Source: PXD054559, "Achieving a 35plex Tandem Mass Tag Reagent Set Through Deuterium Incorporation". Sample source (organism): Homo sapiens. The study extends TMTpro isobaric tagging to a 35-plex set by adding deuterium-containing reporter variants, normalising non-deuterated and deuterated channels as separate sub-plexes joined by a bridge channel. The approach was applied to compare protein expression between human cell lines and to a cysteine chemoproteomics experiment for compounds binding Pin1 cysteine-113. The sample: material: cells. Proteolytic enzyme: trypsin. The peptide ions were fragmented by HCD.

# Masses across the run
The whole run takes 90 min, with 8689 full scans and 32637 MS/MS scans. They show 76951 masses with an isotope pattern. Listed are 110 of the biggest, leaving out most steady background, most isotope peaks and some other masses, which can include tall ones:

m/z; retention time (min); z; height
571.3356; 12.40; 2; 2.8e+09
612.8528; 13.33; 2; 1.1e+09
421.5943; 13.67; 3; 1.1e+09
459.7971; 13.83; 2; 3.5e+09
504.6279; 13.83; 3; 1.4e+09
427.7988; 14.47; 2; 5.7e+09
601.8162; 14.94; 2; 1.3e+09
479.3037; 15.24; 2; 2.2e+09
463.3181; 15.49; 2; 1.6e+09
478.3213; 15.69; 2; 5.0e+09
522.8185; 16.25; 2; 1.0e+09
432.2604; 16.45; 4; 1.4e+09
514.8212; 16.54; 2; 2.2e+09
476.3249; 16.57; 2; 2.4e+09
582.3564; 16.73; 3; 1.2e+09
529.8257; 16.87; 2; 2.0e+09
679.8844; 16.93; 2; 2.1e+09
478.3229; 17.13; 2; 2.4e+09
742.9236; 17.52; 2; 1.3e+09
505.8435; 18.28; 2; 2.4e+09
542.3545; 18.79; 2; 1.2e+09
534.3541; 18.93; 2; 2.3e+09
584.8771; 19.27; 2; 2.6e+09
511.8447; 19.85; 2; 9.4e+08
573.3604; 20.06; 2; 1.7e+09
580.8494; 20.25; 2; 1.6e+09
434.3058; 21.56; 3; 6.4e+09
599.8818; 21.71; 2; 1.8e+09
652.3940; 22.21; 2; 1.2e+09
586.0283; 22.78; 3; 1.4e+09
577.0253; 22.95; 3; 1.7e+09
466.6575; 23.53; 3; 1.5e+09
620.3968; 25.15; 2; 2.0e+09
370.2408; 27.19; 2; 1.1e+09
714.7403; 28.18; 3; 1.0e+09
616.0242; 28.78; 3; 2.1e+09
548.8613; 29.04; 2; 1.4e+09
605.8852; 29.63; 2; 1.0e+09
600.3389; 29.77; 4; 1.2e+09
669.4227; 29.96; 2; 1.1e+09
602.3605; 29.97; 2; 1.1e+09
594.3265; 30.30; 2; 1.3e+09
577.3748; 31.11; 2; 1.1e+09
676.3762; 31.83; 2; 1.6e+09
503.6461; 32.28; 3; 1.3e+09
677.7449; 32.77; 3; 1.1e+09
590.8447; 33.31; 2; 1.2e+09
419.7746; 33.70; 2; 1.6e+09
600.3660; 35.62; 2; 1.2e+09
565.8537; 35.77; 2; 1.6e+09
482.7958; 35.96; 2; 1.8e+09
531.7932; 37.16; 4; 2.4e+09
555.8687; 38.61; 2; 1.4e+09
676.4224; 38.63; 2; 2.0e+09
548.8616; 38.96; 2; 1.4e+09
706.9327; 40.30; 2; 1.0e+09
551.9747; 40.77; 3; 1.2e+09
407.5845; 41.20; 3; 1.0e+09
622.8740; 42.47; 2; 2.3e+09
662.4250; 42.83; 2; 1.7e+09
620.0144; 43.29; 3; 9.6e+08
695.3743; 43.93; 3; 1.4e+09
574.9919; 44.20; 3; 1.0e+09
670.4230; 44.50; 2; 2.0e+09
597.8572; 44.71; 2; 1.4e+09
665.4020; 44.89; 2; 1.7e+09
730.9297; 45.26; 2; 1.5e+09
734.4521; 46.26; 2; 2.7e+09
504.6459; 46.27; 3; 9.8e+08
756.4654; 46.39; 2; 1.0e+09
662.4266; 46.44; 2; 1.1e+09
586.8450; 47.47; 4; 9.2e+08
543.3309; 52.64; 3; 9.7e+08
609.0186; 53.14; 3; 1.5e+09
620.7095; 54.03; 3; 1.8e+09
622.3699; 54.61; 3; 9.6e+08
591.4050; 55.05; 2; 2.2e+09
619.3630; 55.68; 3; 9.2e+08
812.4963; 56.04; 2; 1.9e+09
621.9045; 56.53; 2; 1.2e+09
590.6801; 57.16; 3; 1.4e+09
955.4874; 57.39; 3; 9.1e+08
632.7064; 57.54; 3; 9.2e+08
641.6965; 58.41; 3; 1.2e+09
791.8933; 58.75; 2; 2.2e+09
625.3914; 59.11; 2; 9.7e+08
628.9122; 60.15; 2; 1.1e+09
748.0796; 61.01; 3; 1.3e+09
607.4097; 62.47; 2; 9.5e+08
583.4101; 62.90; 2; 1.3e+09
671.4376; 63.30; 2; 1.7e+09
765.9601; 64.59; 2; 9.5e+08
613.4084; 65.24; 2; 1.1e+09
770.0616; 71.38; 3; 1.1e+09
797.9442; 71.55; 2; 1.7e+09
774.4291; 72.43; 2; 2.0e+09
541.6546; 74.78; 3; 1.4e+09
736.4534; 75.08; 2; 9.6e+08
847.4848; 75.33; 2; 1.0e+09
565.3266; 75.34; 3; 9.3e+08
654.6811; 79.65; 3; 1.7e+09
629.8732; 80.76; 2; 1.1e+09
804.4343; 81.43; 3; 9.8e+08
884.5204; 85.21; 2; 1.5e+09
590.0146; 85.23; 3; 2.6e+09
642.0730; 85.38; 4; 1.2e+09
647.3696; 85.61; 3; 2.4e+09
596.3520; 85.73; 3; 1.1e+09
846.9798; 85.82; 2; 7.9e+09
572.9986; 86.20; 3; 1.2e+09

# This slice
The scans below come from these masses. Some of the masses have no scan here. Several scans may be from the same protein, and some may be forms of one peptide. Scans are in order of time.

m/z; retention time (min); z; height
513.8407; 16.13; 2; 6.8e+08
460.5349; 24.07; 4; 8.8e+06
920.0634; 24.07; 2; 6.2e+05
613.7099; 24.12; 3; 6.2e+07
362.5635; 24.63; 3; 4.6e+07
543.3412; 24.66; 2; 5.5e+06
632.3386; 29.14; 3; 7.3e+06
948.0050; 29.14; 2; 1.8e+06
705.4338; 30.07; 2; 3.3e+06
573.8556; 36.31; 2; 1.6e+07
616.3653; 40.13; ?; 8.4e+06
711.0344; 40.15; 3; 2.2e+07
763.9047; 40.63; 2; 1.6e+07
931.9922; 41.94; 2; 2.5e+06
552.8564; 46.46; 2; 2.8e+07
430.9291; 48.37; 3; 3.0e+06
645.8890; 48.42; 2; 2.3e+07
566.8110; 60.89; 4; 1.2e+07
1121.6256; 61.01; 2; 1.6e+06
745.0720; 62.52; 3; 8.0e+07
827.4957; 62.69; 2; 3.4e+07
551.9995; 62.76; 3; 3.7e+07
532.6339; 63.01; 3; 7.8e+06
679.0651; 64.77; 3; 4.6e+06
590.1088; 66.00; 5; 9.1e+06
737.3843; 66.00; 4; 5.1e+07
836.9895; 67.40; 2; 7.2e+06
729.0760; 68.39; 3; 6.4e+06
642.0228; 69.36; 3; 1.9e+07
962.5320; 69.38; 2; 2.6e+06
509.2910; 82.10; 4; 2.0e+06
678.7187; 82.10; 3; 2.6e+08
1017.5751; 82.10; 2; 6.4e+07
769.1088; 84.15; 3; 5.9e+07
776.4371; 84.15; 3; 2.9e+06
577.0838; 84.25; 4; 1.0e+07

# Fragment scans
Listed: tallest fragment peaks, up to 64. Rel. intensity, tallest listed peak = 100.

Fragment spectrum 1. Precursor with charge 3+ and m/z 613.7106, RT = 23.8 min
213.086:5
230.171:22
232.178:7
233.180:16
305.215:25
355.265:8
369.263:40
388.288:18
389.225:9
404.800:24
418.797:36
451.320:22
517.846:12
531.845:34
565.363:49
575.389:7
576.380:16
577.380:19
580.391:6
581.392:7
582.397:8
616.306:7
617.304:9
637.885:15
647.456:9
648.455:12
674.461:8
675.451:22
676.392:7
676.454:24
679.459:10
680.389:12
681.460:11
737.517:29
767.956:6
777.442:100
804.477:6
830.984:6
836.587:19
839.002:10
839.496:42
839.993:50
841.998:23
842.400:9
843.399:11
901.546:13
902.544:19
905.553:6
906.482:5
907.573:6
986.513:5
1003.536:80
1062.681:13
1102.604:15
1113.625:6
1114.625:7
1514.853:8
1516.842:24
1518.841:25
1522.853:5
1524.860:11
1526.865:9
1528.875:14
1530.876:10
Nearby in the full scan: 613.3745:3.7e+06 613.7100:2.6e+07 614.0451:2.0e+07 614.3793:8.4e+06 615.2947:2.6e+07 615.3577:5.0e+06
Possible peptides:
* [TMTpro]-K[TMTpro]VPEPDNK[TMTpro] (0.99)
Protein: DNA topoisomerase 1 (TOP1, P11387)
Assigned peaks: 451.320 -> y1 | 565.363 -> y2 | 680.389 -> y3 | 777.442 -> y4 | 389.225 -> y4++ | 906.482 -> y5 | 1003.536 -> y6 | 1102.604 -> y7 | 737.517 -> b1 | 369.263 -> b1++ | 836.587 -> b2 | 418.797 -> b2++ | 1062.681 -> b4 | 531.845 -> b4++ | 637.885 -> b6++ | 986.513 -> y6-NH3 | 213.086 -> internal PD | 305.215 -> intact tag

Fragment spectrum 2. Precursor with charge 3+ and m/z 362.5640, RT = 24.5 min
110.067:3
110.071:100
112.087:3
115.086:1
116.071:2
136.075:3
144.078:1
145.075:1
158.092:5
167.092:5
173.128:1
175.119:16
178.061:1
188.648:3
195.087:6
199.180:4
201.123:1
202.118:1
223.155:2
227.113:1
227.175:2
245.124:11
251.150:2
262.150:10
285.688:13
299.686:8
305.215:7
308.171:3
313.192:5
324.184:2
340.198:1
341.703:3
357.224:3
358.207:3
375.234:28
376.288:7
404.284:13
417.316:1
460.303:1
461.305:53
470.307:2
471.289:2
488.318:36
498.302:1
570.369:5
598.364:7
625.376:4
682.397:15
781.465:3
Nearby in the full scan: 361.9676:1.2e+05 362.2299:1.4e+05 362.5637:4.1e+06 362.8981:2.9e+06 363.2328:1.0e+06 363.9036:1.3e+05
Possible peptides:
* [TMTpro]-VGHLLSR (0.99)
Protein: G-patch domain and KOW motifs-containing protein (GPKOW, Q92917)
Assigned peaks: 175.119 -> y1 | 262.150 -> y2 | 375.234 -> y3 | 488.318 -> y4 | 625.376 -> y5 | 313.192 -> y5++ | 682.397 -> y6 | 341.703 -> y6++ | 404.284 -> b1 | 461.305 -> b2 | 598.364 -> b3 | 299.686 -> b3++ | 158.092 -> y1-NH3 | 245.124 -> y2-NH3 | 357.224 -> y3-H2O | 358.207 -> y3-NH3 | 470.307 -> y4-H2O | 471.289 -> y4-NH3 | 376.288 -> a1 | 570.369 -> a3 | 167.092 -> internal GH-CO | 173.128 -> internal LS-CO | 195.087 -> internal GH | 199.180 -> internal LL-CO | 201.123 -> internal LS | 223.155 -> internal HL-CO | 227.175 -> internal LL | 251.150 -> internal HL | 308.171 -> internal GHL | 110.071 -> immonium H | 112.087 -> immonium R-NH3 | 305.215 -> intact tag

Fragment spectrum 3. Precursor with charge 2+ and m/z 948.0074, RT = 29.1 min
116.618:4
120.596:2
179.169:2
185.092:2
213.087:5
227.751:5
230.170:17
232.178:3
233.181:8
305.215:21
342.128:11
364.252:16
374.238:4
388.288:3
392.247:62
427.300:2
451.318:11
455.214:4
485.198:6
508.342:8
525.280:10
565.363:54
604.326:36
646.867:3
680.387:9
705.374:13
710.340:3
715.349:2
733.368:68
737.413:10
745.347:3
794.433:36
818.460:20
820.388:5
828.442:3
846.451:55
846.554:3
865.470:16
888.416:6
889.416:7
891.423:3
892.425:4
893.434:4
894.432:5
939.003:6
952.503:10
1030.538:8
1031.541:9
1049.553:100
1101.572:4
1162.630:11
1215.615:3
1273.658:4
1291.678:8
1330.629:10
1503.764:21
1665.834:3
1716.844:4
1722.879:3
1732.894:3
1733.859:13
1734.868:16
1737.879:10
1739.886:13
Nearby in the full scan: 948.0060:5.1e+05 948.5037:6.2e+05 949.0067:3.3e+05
Possible peptides:
* [TMTpro]-SPDELPSAGGDGGK[TMTpro] (0.99)
Protein: Protein diaphanous homolog 1 (DIAPH1, O60610)
Assigned peaks: 451.318 -> y1 | 508.342 -> y2 | 565.363 -> y3 | 680.387 -> y4 | 737.413 -> y5 | 794.433 -> y6 | 865.470 -> y7 | 952.503 -> y8 | 1049.553 -> y9 | 525.280 -> y9++ | 1162.630 -> y10 | 1291.678 -> y11 | 1503.764 -> y13 | 392.247 -> b1 | 604.326 -> b3 | 733.368 -> b4 | 846.451 -> b5 | 1030.538 -> b7 | 1101.572 -> b8 | 1215.615 -> b10 | 1031.541 -> y9-H2O | 1273.658 -> y11-H2O | 828.442 -> b5-H2O | 364.252 -> a1 | 705.374 -> a4 | 818.460 -> a5 | 939.003 -> prec-H2O++ | 185.092 -> internal PS | 213.087 -> internal PD | 342.128 -> internal PDE | 455.214 -> internal PDEL | 485.198 -> internal PSAGGD | 305.215 -> intact tag

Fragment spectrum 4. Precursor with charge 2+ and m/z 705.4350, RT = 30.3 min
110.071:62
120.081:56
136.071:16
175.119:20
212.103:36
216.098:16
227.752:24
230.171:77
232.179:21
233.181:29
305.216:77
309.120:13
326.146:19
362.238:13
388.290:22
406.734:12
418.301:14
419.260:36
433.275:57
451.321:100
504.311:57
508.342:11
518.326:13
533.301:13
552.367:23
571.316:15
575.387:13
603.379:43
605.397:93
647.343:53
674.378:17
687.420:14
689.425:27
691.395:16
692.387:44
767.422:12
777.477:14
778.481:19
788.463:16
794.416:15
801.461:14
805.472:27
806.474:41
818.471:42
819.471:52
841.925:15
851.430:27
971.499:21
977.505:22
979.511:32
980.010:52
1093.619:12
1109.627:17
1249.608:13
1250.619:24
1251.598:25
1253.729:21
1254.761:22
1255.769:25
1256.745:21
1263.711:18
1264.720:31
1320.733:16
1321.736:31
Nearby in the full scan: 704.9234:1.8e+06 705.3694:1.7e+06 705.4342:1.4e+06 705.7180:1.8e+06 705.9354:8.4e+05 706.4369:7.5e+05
Possible peptides:
* [TMTpro]-NVSSIPGK[TMTpro] (0.98)
Protein: Chromatin remodeling regulator CECR2 (CECR2, Q9BXF3)
Assigned peaks: 451.321 -> y1 | 508.342 -> y2 | 605.397 -> y3 | 419.260 -> b1 | 518.326 -> b2 | 692.387 -> b4 | 805.472 -> b5 | 674.378 -> b4-H2O | 777.477 -> a5 | 305.216 -> intact tag

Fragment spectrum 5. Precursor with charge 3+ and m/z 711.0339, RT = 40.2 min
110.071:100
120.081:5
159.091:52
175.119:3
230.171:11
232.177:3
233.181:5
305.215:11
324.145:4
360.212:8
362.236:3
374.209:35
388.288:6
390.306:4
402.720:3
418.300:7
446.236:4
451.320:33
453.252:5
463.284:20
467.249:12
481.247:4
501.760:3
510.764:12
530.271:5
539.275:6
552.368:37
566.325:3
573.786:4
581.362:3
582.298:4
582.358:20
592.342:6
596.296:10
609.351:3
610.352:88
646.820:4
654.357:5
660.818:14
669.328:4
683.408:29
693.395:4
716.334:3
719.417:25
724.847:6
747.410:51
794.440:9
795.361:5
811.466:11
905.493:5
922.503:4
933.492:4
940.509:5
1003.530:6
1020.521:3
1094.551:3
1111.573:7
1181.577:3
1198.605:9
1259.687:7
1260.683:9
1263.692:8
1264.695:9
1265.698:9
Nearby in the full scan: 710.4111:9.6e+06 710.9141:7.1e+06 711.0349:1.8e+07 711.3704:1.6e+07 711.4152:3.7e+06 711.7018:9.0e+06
Possible peptides:
* [TMTpro]-GTFHWSGNEQMTK[TMTpro] (0.99)
Protein: Methionine adenosyltransferase 2 subunit beta (MAT2B, Q9NZL9)
Assigned peaks: 451.320 -> y1 | 552.368 -> y2 | 683.408 -> y3 | 811.466 -> y4 | 940.509 -> y5 | 1111.573 -> y7 | 1198.605 -> y8 | 362.236 -> b1 | 463.284 -> b2 | 610.352 -> b3 | 747.410 -> b4 | 374.209 -> b4++ | 933.492 -> b5 | 467.249 -> b5++ | 1020.521 -> b6 | 510.764 -> b6++ | 539.275 -> b7++ | 596.296 -> b8++ | 660.818 -> b9++ | 724.847 -> b10++ | 794.440 -> y4-NH3 | 922.503 -> y5-H2O | 1094.551 -> y7-NH3 | 1181.577 -> y8-NH3 | 592.342 -> b3-H2O | 501.760 -> b6-H2O++ | 530.271 -> b7-H2O++ | 716.334 -> b10-NH3++ | 582.358 -> a3 | 719.417 -> a4 | 905.493 -> a5 | 324.145 -> internal HW | 110.071 -> immonium H | 120.081 -> immonium F | 159.091 -> immonium W | 305.215 -> intact tag

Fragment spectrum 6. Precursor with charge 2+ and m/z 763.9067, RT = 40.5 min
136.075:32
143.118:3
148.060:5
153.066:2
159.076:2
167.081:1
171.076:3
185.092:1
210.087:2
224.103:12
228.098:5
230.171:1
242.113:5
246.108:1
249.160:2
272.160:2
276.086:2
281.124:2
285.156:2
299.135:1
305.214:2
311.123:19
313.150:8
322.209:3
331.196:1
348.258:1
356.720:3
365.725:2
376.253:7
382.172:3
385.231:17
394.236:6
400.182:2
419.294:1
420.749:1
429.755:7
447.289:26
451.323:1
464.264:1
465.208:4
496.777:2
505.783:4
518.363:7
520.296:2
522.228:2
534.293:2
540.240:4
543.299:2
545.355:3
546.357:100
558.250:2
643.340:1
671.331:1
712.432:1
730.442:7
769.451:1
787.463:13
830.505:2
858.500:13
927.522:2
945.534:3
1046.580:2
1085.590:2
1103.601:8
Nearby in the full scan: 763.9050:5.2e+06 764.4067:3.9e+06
Possible peptides:
* [TMTpro]-AAVPSGASTGIYE (0.99)
Protein: Alpha-enolase (ENO1, P06733) (or a close relative)
Assigned peaks: 148.060 -> y1 | 311.123 -> y2 | 376.253 -> b1 | 447.289 -> b2 | 546.357 -> b3 | 730.442 -> b5 | 787.463 -> b6 | 858.500 -> b7 | 945.534 -> b8 | 1046.580 -> b9 | 1103.601 -> b10 | 712.432 -> b5-H2O | 769.451 -> b6-H2O | 927.522 -> b8-H2O | 1085.590 -> b10-H2O | 348.258 -> a1 | 419.294 -> a2 | 518.363 -> a3 | 830.505 -> a7 | 159.076 -> internal AS | 167.081 -> internal PS-H2O | 185.092 -> internal PS | 224.103 -> internal PSG-H2O | 228.098 -> internal STG-H2O | 242.113 -> internal PSG | 246.108 -> internal STG | 272.160 -> internal TGI | 313.150 -> internal PSGA | 400.182 -> internal PSGAS | 136.075 -> immonium Y | 305.214 -> intact tag

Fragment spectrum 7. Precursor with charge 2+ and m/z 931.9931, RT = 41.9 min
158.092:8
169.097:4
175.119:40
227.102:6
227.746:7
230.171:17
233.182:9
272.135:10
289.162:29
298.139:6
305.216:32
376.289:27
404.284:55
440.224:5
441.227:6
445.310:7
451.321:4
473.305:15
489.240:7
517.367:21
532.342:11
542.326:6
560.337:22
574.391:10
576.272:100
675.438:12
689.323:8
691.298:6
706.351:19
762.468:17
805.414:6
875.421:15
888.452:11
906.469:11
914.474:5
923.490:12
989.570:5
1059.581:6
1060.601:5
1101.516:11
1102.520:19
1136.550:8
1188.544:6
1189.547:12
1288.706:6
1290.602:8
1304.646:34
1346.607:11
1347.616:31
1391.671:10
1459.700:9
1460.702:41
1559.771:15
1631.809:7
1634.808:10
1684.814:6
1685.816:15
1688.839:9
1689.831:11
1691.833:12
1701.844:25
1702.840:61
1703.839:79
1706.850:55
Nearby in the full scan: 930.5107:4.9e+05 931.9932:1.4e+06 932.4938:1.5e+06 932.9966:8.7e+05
Possible peptides:
* [TMTpro]-VLGTSPEAIDSAENR (0.99)
Protein: Multifunctional protein CAD (CAD, P27708)
Assigned peaks: 175.119 -> y1 | 289.162 -> y2 | 489.240 -> y4 | 576.272 -> y5 | 691.298 -> y6 | 875.421 -> y8 | 1101.516 -> y10 | 1188.544 -> y11 | 1346.607 -> y13 | 1459.700 -> y14 | 404.284 -> b1 | 517.367 -> b2 | 574.391 -> b3 | 675.438 -> b4 | 762.468 -> b5 | 158.092 -> y1-NH3 | 272.135 -> y2-NH3 | 376.289 -> a1 | 923.490 -> prec-NH3++ | 298.139 -> internal PEA | 305.216 -> intact tag

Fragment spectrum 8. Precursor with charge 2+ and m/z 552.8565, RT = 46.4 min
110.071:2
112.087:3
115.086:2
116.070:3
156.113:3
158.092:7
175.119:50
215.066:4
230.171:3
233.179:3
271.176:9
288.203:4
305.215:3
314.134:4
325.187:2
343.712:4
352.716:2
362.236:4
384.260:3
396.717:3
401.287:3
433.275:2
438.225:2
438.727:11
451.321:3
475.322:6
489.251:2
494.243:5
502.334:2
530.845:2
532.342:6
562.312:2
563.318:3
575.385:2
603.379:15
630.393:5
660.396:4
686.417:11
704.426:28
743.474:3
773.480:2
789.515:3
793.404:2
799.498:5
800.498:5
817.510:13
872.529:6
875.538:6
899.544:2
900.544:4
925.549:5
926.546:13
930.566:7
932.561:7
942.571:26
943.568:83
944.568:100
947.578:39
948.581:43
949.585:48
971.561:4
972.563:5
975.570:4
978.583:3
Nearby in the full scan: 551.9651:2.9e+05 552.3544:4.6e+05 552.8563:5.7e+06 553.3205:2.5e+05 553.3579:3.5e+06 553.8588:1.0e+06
Possible peptides:
* [TMTpro]-GLGATLLR (0.99)
Protein: Mitochondrial glutamate carrier 1 (SLC25A22, Q9H936) (or a close relative)
Assigned peaks: 175.119 -> y1 | 288.203 -> y2 | 401.287 -> y3 | 502.334 -> y4 | 630.393 -> y6 | 743.474 -> y7 | 362.236 -> b1 | 475.322 -> b2 | 532.342 -> b3 | 603.379 -> b4 | 704.426 -> b5 | 817.510 -> b6 | 158.092 -> y1-NH3 | 271.176 -> y2-NH3 | 384.260 -> y3-NH3 | 686.417 -> b5-H2O | 799.498 -> b6-H2O | 575.385 -> a4 | 789.515 -> a6 | 112.087 -> immonium R-NH3 | 305.215 -> intact tag

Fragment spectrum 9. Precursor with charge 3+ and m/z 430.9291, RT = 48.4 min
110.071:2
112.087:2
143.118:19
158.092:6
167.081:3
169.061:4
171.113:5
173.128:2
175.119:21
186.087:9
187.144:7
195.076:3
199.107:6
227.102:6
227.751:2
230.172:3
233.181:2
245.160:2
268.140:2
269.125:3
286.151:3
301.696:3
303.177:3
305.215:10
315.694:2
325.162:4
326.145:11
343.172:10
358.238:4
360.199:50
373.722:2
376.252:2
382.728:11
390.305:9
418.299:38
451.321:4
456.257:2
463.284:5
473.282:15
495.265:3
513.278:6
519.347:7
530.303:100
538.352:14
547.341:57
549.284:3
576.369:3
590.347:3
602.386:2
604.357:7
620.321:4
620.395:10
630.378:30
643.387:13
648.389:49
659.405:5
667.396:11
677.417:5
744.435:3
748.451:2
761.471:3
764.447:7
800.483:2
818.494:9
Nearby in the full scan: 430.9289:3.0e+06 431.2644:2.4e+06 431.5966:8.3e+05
Possible peptides:
* [TMTpro]-LETLGIGQR (0.99)
Protein: Methionine adenosyltransferase 2 subunit beta (MAT2B, Q9NZL9)
Assigned peaks: 175.119 -> y1 | 303.177 -> y2 | 360.199 -> y3 | 473.282 -> y4 | 530.303 -> y5 | 643.387 -> y6 | 744.435 -> y7 | 418.299 -> b1 | 547.341 -> b2 | 648.389 -> b3 | 761.471 -> b4 | 818.494 -> b5 | 158.092 -> y1-NH3 | 286.151 -> y2-NH3 | 343.172 -> y3-NH3 | 456.257 -> y4-NH3 | 513.278 -> y5-NH3 | 630.378 -> b3-H2O | 800.483 -> b5-H2O | 390.305 -> a1 | 519.347 -> a2 | 620.395 -> a3 | 143.118 -> internal LG-CO | 171.113 -> internal LG | 186.087 -> internal GQ | 112.087 -> immonium R-NH3 | 305.215 -> intact tag

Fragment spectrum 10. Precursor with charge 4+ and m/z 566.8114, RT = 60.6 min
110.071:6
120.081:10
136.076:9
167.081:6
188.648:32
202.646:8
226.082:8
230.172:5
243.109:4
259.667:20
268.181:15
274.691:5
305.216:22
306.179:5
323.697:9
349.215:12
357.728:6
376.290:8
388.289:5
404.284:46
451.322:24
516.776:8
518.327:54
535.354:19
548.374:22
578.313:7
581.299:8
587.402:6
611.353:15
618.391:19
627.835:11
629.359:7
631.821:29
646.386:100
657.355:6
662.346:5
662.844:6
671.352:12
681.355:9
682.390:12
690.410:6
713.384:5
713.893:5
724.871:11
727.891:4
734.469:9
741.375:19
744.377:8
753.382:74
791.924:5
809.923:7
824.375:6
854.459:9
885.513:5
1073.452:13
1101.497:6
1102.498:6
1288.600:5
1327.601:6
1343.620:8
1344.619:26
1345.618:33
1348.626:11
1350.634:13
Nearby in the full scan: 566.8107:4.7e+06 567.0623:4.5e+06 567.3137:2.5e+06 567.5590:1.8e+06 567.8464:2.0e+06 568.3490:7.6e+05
Possible peptides:
* [TMTpro]-VNQIGSVTESLQAC[Carbamidomethyl]K[TMTpro], carrying a sodium ion in place of a proton (+21.982 Da) at an undetermined site (0.70)
* [TMTpro]-VNQIGSVTESIQAC[Carbamidomethyl]K[TMTpro] with a sodium ion in place of a proton (+21.982 Da) (unlocalised) (0.20)
Protein: Alpha-enolase (ENO1, P06733) (or a close relative)
Assigned peaks (top candidate): 451.322 -> y1 | 611.353 -> y2 | 306.179 -> y2++ | 682.390 -> y3 | 581.299 -> y7++ | 631.821 -> y8++ | 681.355 -> y9++ | 724.871 -> y10++ | 753.382 -> y11++ | 809.923 -> y12++ | 404.284 -> b1 | 518.327 -> b2 | 646.386 -> b3 | 744.377 -> y11-H2O++ | 629.359 -> b3-NH3 | 885.513 -> b6-H2O | 376.290 -> a1 | 618.391 -> a3 | 243.109 -> internal NQ | 305.216 -> intact tag

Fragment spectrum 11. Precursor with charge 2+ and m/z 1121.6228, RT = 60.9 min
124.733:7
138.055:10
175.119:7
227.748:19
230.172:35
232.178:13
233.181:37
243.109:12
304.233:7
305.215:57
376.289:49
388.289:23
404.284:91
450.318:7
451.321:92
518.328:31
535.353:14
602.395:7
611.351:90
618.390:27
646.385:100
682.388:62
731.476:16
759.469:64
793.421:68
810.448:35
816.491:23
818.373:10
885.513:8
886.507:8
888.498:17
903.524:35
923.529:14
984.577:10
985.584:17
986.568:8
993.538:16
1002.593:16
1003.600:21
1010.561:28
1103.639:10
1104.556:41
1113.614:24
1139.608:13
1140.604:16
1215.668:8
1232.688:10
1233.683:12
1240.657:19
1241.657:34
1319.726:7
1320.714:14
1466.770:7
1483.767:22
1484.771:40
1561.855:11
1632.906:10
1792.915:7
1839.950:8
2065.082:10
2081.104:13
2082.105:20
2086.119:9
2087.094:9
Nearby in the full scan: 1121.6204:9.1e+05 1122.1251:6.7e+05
Possible peptides:
* [TMTpro]-VNQIGSVTESLQAC[Carbamidomethyl]K[TMTpro] (0.75)
* [TMTpro]-VNQIGSVTESIQAC[Carbamidomethyl]K[TMTpro] (0.20)
Protein: Alpha-enolase (ENO1, P06733) (or a close relative)
Assigned peaks (top candidate): 451.321 -> y1 | 611.351 -> y2 | 682.388 -> y3 | 810.448 -> y4 | 923.529 -> y5 | 1010.561 -> y6 | 1139.608 -> y7 | 1240.657 -> y8 | 1483.767 -> y11 | 404.284 -> b1 | 518.328 -> b2 | 646.385 -> b3 | 759.469 -> b4 | 816.491 -> b5 | 903.524 -> b6 | 1002.593 -> b7 | 1103.639 -> b8 | 1232.688 -> b9 | 1319.726 -> b10 | 793.421 -> y4-NH3 | 993.538 -> y6-NH3 | 885.513 -> b6-H2O | 984.577 -> b7-H2O | 376.289 -> a1 | 618.390 -> a3 | 731.476 -> a4 | 243.109 -> internal NQ | 305.215 -> intact tag | 1140.604 -> y7 isotope | 1233.683 -> b9 isotope

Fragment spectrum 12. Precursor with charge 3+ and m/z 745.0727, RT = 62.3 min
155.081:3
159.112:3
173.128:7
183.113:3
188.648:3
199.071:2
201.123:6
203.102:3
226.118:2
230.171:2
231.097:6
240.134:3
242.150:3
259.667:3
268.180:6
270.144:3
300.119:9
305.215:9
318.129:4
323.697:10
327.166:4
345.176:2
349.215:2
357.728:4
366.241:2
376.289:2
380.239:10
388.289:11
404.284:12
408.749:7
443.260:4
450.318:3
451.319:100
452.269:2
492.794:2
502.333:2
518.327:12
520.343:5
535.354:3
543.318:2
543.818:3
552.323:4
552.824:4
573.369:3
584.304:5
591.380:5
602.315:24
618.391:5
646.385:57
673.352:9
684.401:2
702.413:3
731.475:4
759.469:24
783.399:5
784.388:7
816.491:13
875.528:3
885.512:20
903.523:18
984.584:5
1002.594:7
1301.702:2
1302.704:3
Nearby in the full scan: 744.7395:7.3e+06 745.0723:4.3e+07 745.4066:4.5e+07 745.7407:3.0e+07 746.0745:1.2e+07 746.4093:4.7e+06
Possible peptides:
* [TMTpro]-VNQIGSVTESLQAC[Trioxidation]K[TMTpro] (0.70)
* [TMTpro]-VNQIGSVTESIQAC[Trioxidation]K[TMTpro] (0.20)
Protein: Alpha-enolase (ENO1, P06733) (or a close relative)
Assigned peaks (top candidate): 451.319 -> y1 | 602.315 -> y2 | 673.352 -> y3 | 404.284 -> b1 | 518.327 -> b2 | 646.385 -> b3 | 759.469 -> b4 | 816.491 -> b5 | 903.523 -> b6 | 1002.594 -> b7 | 584.304 -> y2-H2O | 783.399 -> y4-H2O | 784.388 -> y4-NH3 | 885.512 -> b6-H2O | 984.584 -> b7-H2O | 1301.702 -> b10-H2O | 376.289 -> a1 | 618.391 -> a3 | 731.475 -> a4 | 875.528 -> a6 | 173.128 -> internal VT-CO | 183.113 -> internal VT-H2O | 201.123 -> internal VT | 203.102 -> internal TE-CO | 231.097 -> internal TE | 242.150 -> internal QI | 300.119 -> internal TES-H2O | 318.129 -> internal TES | 345.176 -> internal GSVT | 305.215 -> intact tag | 1302.704 -> b10-H2O isotope

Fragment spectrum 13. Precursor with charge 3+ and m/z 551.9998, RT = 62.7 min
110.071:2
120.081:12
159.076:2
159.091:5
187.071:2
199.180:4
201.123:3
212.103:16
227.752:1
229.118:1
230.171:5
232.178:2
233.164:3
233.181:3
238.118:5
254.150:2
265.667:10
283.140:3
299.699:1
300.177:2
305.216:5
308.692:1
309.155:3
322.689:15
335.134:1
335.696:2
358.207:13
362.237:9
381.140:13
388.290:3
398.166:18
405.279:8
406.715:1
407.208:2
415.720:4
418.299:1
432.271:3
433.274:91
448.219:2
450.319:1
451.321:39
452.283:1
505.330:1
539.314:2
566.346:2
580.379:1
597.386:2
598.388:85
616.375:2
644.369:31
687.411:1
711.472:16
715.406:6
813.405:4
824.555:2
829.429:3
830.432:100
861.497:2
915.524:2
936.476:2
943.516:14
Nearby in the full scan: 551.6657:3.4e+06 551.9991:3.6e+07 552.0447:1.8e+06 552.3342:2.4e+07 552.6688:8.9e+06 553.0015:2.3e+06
Possible peptides:
* [TMTpro]-GAPNADLIFK[TMTpro] (0.99)
Protein: Regulator of nonsense transcripts 2 (UPF2, Q9HAU5)
Assigned peaks: 451.321 -> y1 | 598.388 -> y2 | 299.699 -> y2++ | 711.472 -> y3 | 824.555 -> y4 | 362.237 -> b1 | 433.274 -> b2 | 644.369 -> b4 | 715.406 -> b5 | 830.432 -> b6 | 943.516 -> b7 | 580.379 -> y2-H2O | 813.405 -> b6-NH3 | 405.279 -> a2 | 616.375 -> a4 | 687.411 -> a5 | 915.524 -> a7 | 159.076 -> internal AD-CO | 187.071 -> internal AD | 201.123 -> internal DL-CO | 212.103 -> internal PN | 229.118 -> internal DL | 283.140 -> internal APN | 398.166 -> internal PNAD | 120.081 -> immonium F | 305.216 -> intact tag

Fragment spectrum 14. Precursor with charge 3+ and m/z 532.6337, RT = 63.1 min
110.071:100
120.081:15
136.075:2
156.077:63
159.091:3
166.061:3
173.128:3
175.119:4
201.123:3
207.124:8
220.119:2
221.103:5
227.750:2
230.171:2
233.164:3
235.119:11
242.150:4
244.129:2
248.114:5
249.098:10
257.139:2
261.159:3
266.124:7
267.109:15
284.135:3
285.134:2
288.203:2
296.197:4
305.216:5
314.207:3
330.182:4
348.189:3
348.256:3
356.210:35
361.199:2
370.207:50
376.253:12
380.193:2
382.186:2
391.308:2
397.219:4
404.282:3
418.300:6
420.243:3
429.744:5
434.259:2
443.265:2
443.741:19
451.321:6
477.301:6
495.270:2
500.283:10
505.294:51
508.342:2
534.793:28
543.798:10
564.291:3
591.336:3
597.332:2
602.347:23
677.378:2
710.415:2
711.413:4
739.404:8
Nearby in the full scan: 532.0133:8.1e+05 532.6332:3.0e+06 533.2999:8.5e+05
Possible peptides:
* [TMTpro]-AEPHFLSILQH (0.99)
Protein: Protein diaphanous homolog 1 (DIAPH1, O60610)
Assigned peaks: 156.077 -> y1 | 284.135 -> y2 | 397.219 -> y3 | 597.332 -> y5 | 710.415 -> y6 | 376.253 -> b1 | 505.294 -> b2 | 602.347 -> b3 | 739.404 -> b4 | 370.207 -> b4++ | 443.741 -> b5++ | 500.283 -> b6++ | 543.798 -> b7++ | 266.124 -> y2-H2O | 267.109 -> y2-NH3 | 380.193 -> y3-NH3 | 420.243 -> y7-H2O++ | 361.199 -> b4-H2O++ | 534.793 -> b7-H2O++ | 591.336 -> b8-H2O++ | 348.256 -> a1 | 477.301 -> a2 | 711.413 -> a4 | 173.128 -> internal LS-CO | 201.123 -> internal LS | 207.124 -> internal PH-CO | 233.164 -> internal FL-CO | 235.119 -> internal PH | 242.150 -> internal LQ | 257.139 -> internal HF-CO | 261.159 -> internal FL | 285.134 -> internal HF | 296.197 -> internal LSI-H2O | 314.207 -> internal LSI | 330.182 -> internal FLS-H2O | 348.189 -> internal FLS | 382.186 -> internal PHF | 495.270 -> internal PHFL | 110.071 -> immonium H | 120.081 -> immonium F | 305.216 -> intact tag

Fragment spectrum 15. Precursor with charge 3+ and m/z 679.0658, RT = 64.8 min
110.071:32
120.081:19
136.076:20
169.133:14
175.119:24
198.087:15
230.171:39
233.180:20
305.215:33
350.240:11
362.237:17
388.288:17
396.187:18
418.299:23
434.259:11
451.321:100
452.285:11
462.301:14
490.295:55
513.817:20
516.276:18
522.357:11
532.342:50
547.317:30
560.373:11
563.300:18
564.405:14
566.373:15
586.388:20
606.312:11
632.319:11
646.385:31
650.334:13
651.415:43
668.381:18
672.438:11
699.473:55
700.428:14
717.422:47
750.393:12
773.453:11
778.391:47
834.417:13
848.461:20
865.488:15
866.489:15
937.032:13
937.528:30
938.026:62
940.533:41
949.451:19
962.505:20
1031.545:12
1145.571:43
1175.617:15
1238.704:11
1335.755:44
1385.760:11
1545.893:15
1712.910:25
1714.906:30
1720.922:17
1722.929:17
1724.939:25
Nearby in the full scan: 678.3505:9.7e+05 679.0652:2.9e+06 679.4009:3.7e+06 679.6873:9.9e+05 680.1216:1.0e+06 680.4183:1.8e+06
Possible peptides:
* [TMTpro]-GQPLPPDLLQQAK[TMTpro] with a sodium ion in place of a proton (+21.982 Da) (unlocalised) (0.90)
Protein: Multifunctional protein CAD (CAD, P27708)
Assigned peaks: 451.321 -> y1 | 522.357 -> y2 | 1238.704 -> y8 | 1335.755 -> y9 | 668.381 -> y9++ | 1545.893 -> y11 | 773.453 -> y11++ | 362.237 -> b1 | 490.295 -> b2 | 700.428 -> b4 | 1031.545 -> b7 | 1385.760 -> b10 | 462.301 -> a2 | 672.438 -> a4 | 305.215 -> intact tag

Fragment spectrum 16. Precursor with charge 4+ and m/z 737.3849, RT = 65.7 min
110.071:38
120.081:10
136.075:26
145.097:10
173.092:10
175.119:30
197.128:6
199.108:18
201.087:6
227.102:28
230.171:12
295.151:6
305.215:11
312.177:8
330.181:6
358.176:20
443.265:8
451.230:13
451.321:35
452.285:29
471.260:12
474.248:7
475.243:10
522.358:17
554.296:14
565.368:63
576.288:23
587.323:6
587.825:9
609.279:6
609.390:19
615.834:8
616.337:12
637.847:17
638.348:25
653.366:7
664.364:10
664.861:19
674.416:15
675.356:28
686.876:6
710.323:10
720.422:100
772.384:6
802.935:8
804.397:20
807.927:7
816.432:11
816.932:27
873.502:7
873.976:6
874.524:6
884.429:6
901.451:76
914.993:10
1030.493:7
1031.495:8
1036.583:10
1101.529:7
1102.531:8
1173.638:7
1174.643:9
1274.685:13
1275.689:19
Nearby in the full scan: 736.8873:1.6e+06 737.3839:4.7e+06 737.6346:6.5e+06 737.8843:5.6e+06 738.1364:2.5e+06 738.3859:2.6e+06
Possible peptides:
* [TMTpro]-FIPPNYHTPPYLTAEPEVTYHR (0.99)
Protein: [Pyruvate dehydrogenase [acetyl-transferring]]-phosphatase 1, mitochondrial (PDP1, Q9P0J1)
Assigned peaks: 175.119 -> y1 | 312.177 -> y2 | 475.243 -> y3 | 576.288 -> y4 | 675.356 -> y5 | 804.397 -> y6 | 901.451 -> y7 | 451.230 -> y7++ | 1030.493 -> y8 | 1101.529 -> y9 | 452.285 -> b1 | 565.368 -> b2 | 1036.583 -> b6 | 1173.638 -> b7 | 587.323 -> b7++ | 1274.685 -> b8 | 637.847 -> b8++ | 816.432 -> b11++ | 295.151 -> y2-NH3 | 884.429 -> y7-NH3 | 807.927 -> b11-NH3++ | 914.993 -> b13-NH3++ | 145.097 -> internal TA-CO | 173.092 -> internal TA | 199.108 -> internal TP | 201.087 -> internal AE | 227.102 -> internal EP | 358.176 -> internal PPY | 471.260 -> internal PPYL | 609.279 -> internal PPNYH | 710.323 -> internal PPNYHT | 110.071 -> immonium H | 120.081 -> immonium F | 136.075 -> immonium Y | 305.215 -> intact tag | 638.348 -> b8++ isotope | 1031.495 -> y8 isotope | 1102.531 -> y9 isotope | 1174.643 -> b7 isotope | 1275.689 -> b8 isotope

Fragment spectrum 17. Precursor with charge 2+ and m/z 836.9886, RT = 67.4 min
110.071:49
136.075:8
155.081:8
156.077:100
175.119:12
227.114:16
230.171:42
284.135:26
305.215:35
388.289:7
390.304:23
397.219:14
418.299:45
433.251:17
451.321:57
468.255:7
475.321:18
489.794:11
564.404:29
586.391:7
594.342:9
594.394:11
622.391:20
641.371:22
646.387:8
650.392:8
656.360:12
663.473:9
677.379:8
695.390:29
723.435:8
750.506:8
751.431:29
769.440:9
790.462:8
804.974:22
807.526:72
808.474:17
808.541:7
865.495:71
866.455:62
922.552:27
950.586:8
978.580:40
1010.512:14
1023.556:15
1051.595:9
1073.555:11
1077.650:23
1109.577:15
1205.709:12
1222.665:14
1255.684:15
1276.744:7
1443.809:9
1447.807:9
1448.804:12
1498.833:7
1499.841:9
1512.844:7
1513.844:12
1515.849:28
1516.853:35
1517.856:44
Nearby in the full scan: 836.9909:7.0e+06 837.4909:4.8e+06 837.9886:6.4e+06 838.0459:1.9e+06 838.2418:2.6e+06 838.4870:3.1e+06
Possible peptides:
* [TMTpro]-LGFEDGSVLK[TMTpro] (0.99)
Protein: Ubiquitin carboxyl-terminal hydrolase isozyme L1 (UCHL1, P09936)
Assigned peaks: 451.321 -> y1 | 564.404 -> y2 | 663.473 -> y3 | 750.506 -> y4 | 807.526 -> y5 | 922.552 -> y6 | 1051.595 -> y7 | 1255.684 -> y9 | 418.299 -> b1 | 475.321 -> b2 | 622.391 -> b3 | 751.431 -> b4 | 866.455 -> b5 | 1010.512 -> b7 | 1109.577 -> b8 | 1222.665 -> b9 | 390.304 -> a1 | 594.394 -> a3 | 723.435 -> a4 | 305.215 -> intact tag

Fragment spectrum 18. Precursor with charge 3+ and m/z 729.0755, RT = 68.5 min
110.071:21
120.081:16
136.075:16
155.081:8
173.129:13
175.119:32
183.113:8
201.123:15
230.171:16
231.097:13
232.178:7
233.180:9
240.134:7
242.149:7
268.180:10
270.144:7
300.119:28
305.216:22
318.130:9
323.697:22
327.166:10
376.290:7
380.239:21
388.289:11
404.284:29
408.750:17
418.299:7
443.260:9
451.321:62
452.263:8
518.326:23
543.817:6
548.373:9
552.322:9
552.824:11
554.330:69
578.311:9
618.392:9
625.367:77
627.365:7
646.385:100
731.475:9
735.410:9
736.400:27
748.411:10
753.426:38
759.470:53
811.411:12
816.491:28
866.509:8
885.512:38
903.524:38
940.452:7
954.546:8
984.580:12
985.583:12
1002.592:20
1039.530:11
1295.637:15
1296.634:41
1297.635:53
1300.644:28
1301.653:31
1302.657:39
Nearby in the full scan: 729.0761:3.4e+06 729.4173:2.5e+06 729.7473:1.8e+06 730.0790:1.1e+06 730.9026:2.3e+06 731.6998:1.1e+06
Possible peptides:
* [TMTpro]-VNQIGSVTESLQACK[TMTpro] (0.80)
* [TMTpro]-VNQIGSVTESIQACK[TMTpro] (0.20)
Protein: Alpha-enolase (ENO1, P06733) (or a close relative)
Assigned peaks (top candidate): 451.321 -> y1 | 554.330 -> y2 | 625.367 -> y3 | 753.426 -> y4 | 866.509 -> y5 | 404.284 -> b1 | 518.326 -> b2 | 646.385 -> b3 | 759.470 -> b4 | 816.491 -> b5 | 903.524 -> b6 | 1002.592 -> b7 | 735.410 -> y4-H2O | 736.400 -> y4-NH3 | 885.512 -> b6-H2O | 984.580 -> b7-H2O | 376.290 -> a1 | 618.392 -> a3 | 731.475 -> a4 | 173.129 -> internal VT-CO | 183.113 -> internal VT-H2O | 201.123 -> internal VT | 231.097 -> internal TE | 242.149 -> internal QI | 300.119 -> internal TES-H2O | 318.130 -> internal TES | 305.216 -> intact tag | 985.583 -> b7-H2O isotope

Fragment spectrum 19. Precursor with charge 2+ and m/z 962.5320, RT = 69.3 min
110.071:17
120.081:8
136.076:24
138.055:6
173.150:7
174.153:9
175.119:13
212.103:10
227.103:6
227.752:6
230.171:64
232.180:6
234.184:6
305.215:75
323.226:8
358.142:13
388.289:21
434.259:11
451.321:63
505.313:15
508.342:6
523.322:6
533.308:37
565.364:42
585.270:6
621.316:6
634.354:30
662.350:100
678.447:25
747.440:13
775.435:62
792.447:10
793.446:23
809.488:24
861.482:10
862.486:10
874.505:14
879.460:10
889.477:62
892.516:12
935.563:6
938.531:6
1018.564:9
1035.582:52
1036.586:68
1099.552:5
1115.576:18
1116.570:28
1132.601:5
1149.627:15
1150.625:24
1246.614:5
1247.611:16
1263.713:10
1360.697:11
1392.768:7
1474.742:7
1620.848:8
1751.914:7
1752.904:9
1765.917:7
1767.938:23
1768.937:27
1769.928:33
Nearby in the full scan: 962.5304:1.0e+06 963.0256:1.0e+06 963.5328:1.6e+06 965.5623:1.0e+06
Possible peptides:
* [TMTpro]-PMEINPEMLNK[TMTpro] (0.99)
Protein: Ubiquitin carboxyl-terminal hydrolase isozyme L1 (UCHL1, P09936)
Assigned peaks: 451.321 -> y1 | 565.364 -> y2 | 678.447 -> y3 | 809.488 -> y4 | 938.531 -> y5 | 1035.582 -> y6 | 1149.627 -> y7 | 533.308 -> b2 | 662.350 -> b3 | 775.435 -> b4 | 889.477 -> b5 | 1115.576 -> b7 | 1246.614 -> b8 | 1018.564 -> y6-NH3 | 1132.601 -> y7-NH3 | 505.313 -> a2 | 634.354 -> a3 | 747.440 -> a4 | 861.482 -> a5 | 212.103 -> internal NP | 227.103 -> internal PE | 358.142 -> internal PEM | 585.270 -> internal PEMLN | 305.215 -> intact tag | 862.486 -> a5 isotope

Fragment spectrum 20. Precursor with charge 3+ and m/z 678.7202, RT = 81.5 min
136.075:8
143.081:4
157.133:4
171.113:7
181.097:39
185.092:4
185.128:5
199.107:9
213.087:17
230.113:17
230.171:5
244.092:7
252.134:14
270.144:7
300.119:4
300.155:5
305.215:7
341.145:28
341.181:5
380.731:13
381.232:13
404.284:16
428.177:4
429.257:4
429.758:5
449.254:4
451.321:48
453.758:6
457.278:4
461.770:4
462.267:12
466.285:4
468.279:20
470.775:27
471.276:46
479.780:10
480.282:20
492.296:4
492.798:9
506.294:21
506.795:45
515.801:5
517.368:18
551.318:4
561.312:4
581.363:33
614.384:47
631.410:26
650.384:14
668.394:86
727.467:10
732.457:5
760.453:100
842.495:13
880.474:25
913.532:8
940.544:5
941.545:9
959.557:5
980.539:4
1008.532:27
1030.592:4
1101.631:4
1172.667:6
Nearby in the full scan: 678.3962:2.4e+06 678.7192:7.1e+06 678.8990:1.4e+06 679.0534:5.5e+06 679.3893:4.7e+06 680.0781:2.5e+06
Possible peptides:
* [TMTpro]-YISPDQLADLYK[TMTpro] (0.99)
Protein: Alpha-enolase (ENO1, P06733)
Assigned peaks: 451.321 -> y1 | 614.384 -> y2 | 727.467 -> y3 | 842.495 -> y4 | 913.532 -> y5 | 468.279 -> b1 | 581.363 -> b2 | 668.394 -> b3 | 880.474 -> b5 | 1008.532 -> b6 | 650.384 -> b3-H2O | 980.539 -> a6 | 300.119 -> internal SPD | 300.155 -> internal LAD | 341.145 -> internal PDQ | 428.177 -> internal SPDQ | 136.075 -> immonium Y | 305.215 -> intact tag

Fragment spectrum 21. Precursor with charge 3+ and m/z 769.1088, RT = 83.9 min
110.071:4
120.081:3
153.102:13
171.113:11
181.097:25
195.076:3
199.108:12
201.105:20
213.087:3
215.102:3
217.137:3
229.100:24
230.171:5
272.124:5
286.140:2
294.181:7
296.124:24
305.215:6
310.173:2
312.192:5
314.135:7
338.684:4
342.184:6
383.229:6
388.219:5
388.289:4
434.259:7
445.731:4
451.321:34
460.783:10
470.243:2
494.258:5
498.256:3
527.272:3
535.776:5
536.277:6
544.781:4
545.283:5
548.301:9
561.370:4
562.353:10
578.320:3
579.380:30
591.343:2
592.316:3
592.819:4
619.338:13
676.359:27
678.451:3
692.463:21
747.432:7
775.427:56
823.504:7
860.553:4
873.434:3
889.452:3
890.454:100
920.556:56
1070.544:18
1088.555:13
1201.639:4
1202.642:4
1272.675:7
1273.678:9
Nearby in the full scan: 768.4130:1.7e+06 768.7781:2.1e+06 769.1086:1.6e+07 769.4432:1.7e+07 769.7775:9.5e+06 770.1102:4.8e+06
Possible peptides:
* [TMTpro]-ENAGVDPTLAIPMIQK[TMTpro] (0.99)
Protein: G-patch domain and KOW motifs-containing protein (GPKOW, Q92917)
Assigned peaks: 451.321 -> y1 | 579.380 -> y2 | 692.463 -> y3 | 823.504 -> y4 | 920.556 -> y5 | 460.783 -> y5++ | 434.259 -> b1 | 548.301 -> b2 | 619.338 -> b3 | 676.359 -> b4 | 775.427 -> b5 | 890.454 -> b6 | 1088.555 -> b8 | 1201.639 -> b9 | 1272.675 -> b10 | 561.370 -> y2-H2O | 562.353 -> y2-NH3 | 873.434 -> b6-NH3 | 1070.544 -> b8-H2O | 591.343 -> a3 | 747.432 -> a5 | 171.113 -> internal PT-CO | 181.097 -> internal PT-H2O | 199.108 -> internal PT | 201.105 -> internal PM-CO | 213.087 -> internal DP | 215.102 -> internal VD | 229.100 -> internal PM | 272.124 -> internal GVD | 294.181 -> internal PTL-H2O | 296.124 -> internal DPT-H2O | 312.192 -> internal PTL | 314.135 -> internal DPT | 342.184 -> internal IPM | 383.229 -> internal PTLA | 470.243 -> internal PMIQ | 305.215 -> intact tag | 1202.642 -> b9 isotope | 1273.678 -> b10 isotope

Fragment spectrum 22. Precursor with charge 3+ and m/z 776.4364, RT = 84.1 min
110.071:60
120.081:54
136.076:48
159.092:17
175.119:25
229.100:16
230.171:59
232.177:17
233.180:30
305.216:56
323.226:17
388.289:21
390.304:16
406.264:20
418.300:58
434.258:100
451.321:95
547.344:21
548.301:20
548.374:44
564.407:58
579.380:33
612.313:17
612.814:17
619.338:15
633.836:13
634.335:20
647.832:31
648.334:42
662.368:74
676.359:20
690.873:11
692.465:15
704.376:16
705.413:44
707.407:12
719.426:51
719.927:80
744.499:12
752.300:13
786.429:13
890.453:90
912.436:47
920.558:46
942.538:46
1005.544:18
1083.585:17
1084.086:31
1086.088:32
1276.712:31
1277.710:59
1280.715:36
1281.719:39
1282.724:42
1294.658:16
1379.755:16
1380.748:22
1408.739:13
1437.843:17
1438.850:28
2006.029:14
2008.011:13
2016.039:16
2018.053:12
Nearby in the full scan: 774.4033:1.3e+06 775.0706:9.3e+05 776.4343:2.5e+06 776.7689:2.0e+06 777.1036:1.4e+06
Possible peptides: none found

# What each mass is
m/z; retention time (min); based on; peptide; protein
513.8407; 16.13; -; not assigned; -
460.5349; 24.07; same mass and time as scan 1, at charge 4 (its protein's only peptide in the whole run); [TMTpro]-K[TMTpro]VPEPDNK[TMTpro]; TOP1 (rests on one peptide)
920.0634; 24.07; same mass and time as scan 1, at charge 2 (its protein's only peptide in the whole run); [TMTpro]-K[TMTpro]VPEPDNK[TMTpro]; TOP1 (rests on one peptide)
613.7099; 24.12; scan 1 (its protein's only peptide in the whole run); [TMTpro]-K[TMTpro]VPEPDNK[TMTpro]; TOP1 (rests on one peptide)
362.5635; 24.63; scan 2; [TMTpro]-VGHLLSR; GPKOW
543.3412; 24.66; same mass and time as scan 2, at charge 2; [TMTpro]-VGHLLSR; GPKOW
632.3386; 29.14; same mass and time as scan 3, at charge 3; [TMTpro]-SPDELPSAGGDGGK[TMTpro]; DIAPH1
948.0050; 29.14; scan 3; [TMTpro]-SPDELPSAGGDGGK[TMTpro]; DIAPH1
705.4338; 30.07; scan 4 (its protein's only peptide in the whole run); [TMTpro]-NVSSIPGK[TMTpro]; CECR2 (rests on one peptide)
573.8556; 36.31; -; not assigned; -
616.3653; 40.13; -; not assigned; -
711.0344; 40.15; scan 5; [TMTpro]-GTFHWSGNEQMTK[TMTpro]; MAT2B
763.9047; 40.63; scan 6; [TMTpro]-AAVPSGASTGIYE; ENO1 (or a close relative)
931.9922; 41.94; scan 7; [TMTpro]-VLGTSPEAIDSAENR; CAD
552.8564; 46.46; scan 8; [TMTpro]-GLGATLLR; SLC25A22 (or a close relative)
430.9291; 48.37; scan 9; [TMTpro]-LETLGIGQR; MAT2B
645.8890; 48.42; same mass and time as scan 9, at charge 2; [TMTpro]-LETLGIGQR; MAT2B
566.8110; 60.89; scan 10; [TMTpro]-VNQIGSVTESLQAC[Carbamidomethyl]K[TMTpro] + a sodium ion in place of a proton (+21.982 Da) (site open) (I or L uncertain); ENO1 (or a close relative)
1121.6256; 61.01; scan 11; [TMTpro]-VNQIGSVTESLQAC[Carbamidomethyl]K[TMTpro] (I or L uncertain); ENO1 (or a close relative)
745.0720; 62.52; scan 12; [TMTpro]-VNQIGSVTESLQAC[Trioxidation]K[TMTpro] (I or L uncertain); ENO1 (or a close relative)
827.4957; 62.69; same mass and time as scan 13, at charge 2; [TMTpro]-GAPNADLIFK[TMTpro]; UPF2
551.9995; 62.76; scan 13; [TMTpro]-GAPNADLIFK[TMTpro]; UPF2
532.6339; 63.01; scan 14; [TMTpro]-AEPHFLSILQH; DIAPH1
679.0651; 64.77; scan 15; [TMTpro]-GQPLPPDLLQQAK[TMTpro] and a sodium ion in place of a proton (+21.982 Da), position not fixed by the fragments; CAD
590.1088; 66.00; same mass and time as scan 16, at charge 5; [TMTpro]-FIPPNYHTPPYLTAEPEVTYHR; PDP1
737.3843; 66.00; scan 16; [TMTpro]-FIPPNYHTPPYLTAEPEVTYHR; PDP1
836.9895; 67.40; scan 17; [TMTpro]-LGFEDGSVLK[TMTpro]; UCHL1
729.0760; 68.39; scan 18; [TMTpro]-VNQIGSVTESLQACK[TMTpro] (I or L uncertain); ENO1 (or a close relative)
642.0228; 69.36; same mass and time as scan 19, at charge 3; [TMTpro]-PMEINPEMLNK[TMTpro]; UCHL1
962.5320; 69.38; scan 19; [TMTpro]-PMEINPEMLNK[TMTpro]; UCHL1
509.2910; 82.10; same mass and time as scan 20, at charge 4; [TMTpro]-YISPDQLADLYK[TMTpro]; ENO1
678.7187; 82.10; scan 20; [TMTpro]-YISPDQLADLYK[TMTpro]; ENO1
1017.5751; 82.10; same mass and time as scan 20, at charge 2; [TMTpro]-YISPDQLADLYK[TMTpro]; ENO1
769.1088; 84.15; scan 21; [TMTpro]-ENAGVDPTLAIPMIQK[TMTpro]; GPKOW
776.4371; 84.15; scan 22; not assigned; -
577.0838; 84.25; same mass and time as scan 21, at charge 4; [TMTpro]-ENAGVDPTLAIPMIQK[TMTpro]; GPKOW

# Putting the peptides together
- Scans 2 and 21: 2 peptides of G-patch domain and KOW motifs-containing protein (GPKOW, Q92917). These scans cover residues 120-135 and 433-439 of its 476 residues.
- Scans 3 and 14: 2 peptides of Protein diaphanous homolog 1 (DIAPH1, O60610). These scans cover residues 22-35 and 406-416 of its 1272 residues.
- Scans 5 and 9: 2 peptides of Methionine adenosyltransferase 2 subunit beta (MAT2B, Q9NZL9). These scans cover residues 246-258 and 300-308 of its 334 residues.
- Scans 6, 10, 11, 12, 18 and 20: 3 peptides of Alpha-enolase (ENO1, P06733). These scans cover residues 33-45, 270-281 and 344-358 of its 434 residues. 2 of the peptides could also come from a close relative.
- Scans 7 and 15: 2 peptides of Multifunctional protein CAD (CAD, P27708). These scans cover residues 855-867 and 1034-1048 of its 2225 residues.
- Scans 17 and 19: 2 peptides of Ubiquitin carboxyl-terminal hydrolase isozyme L1 (UCHL1, P09936). These scans cover residues 5-15 and 106-115 of its 223 residues.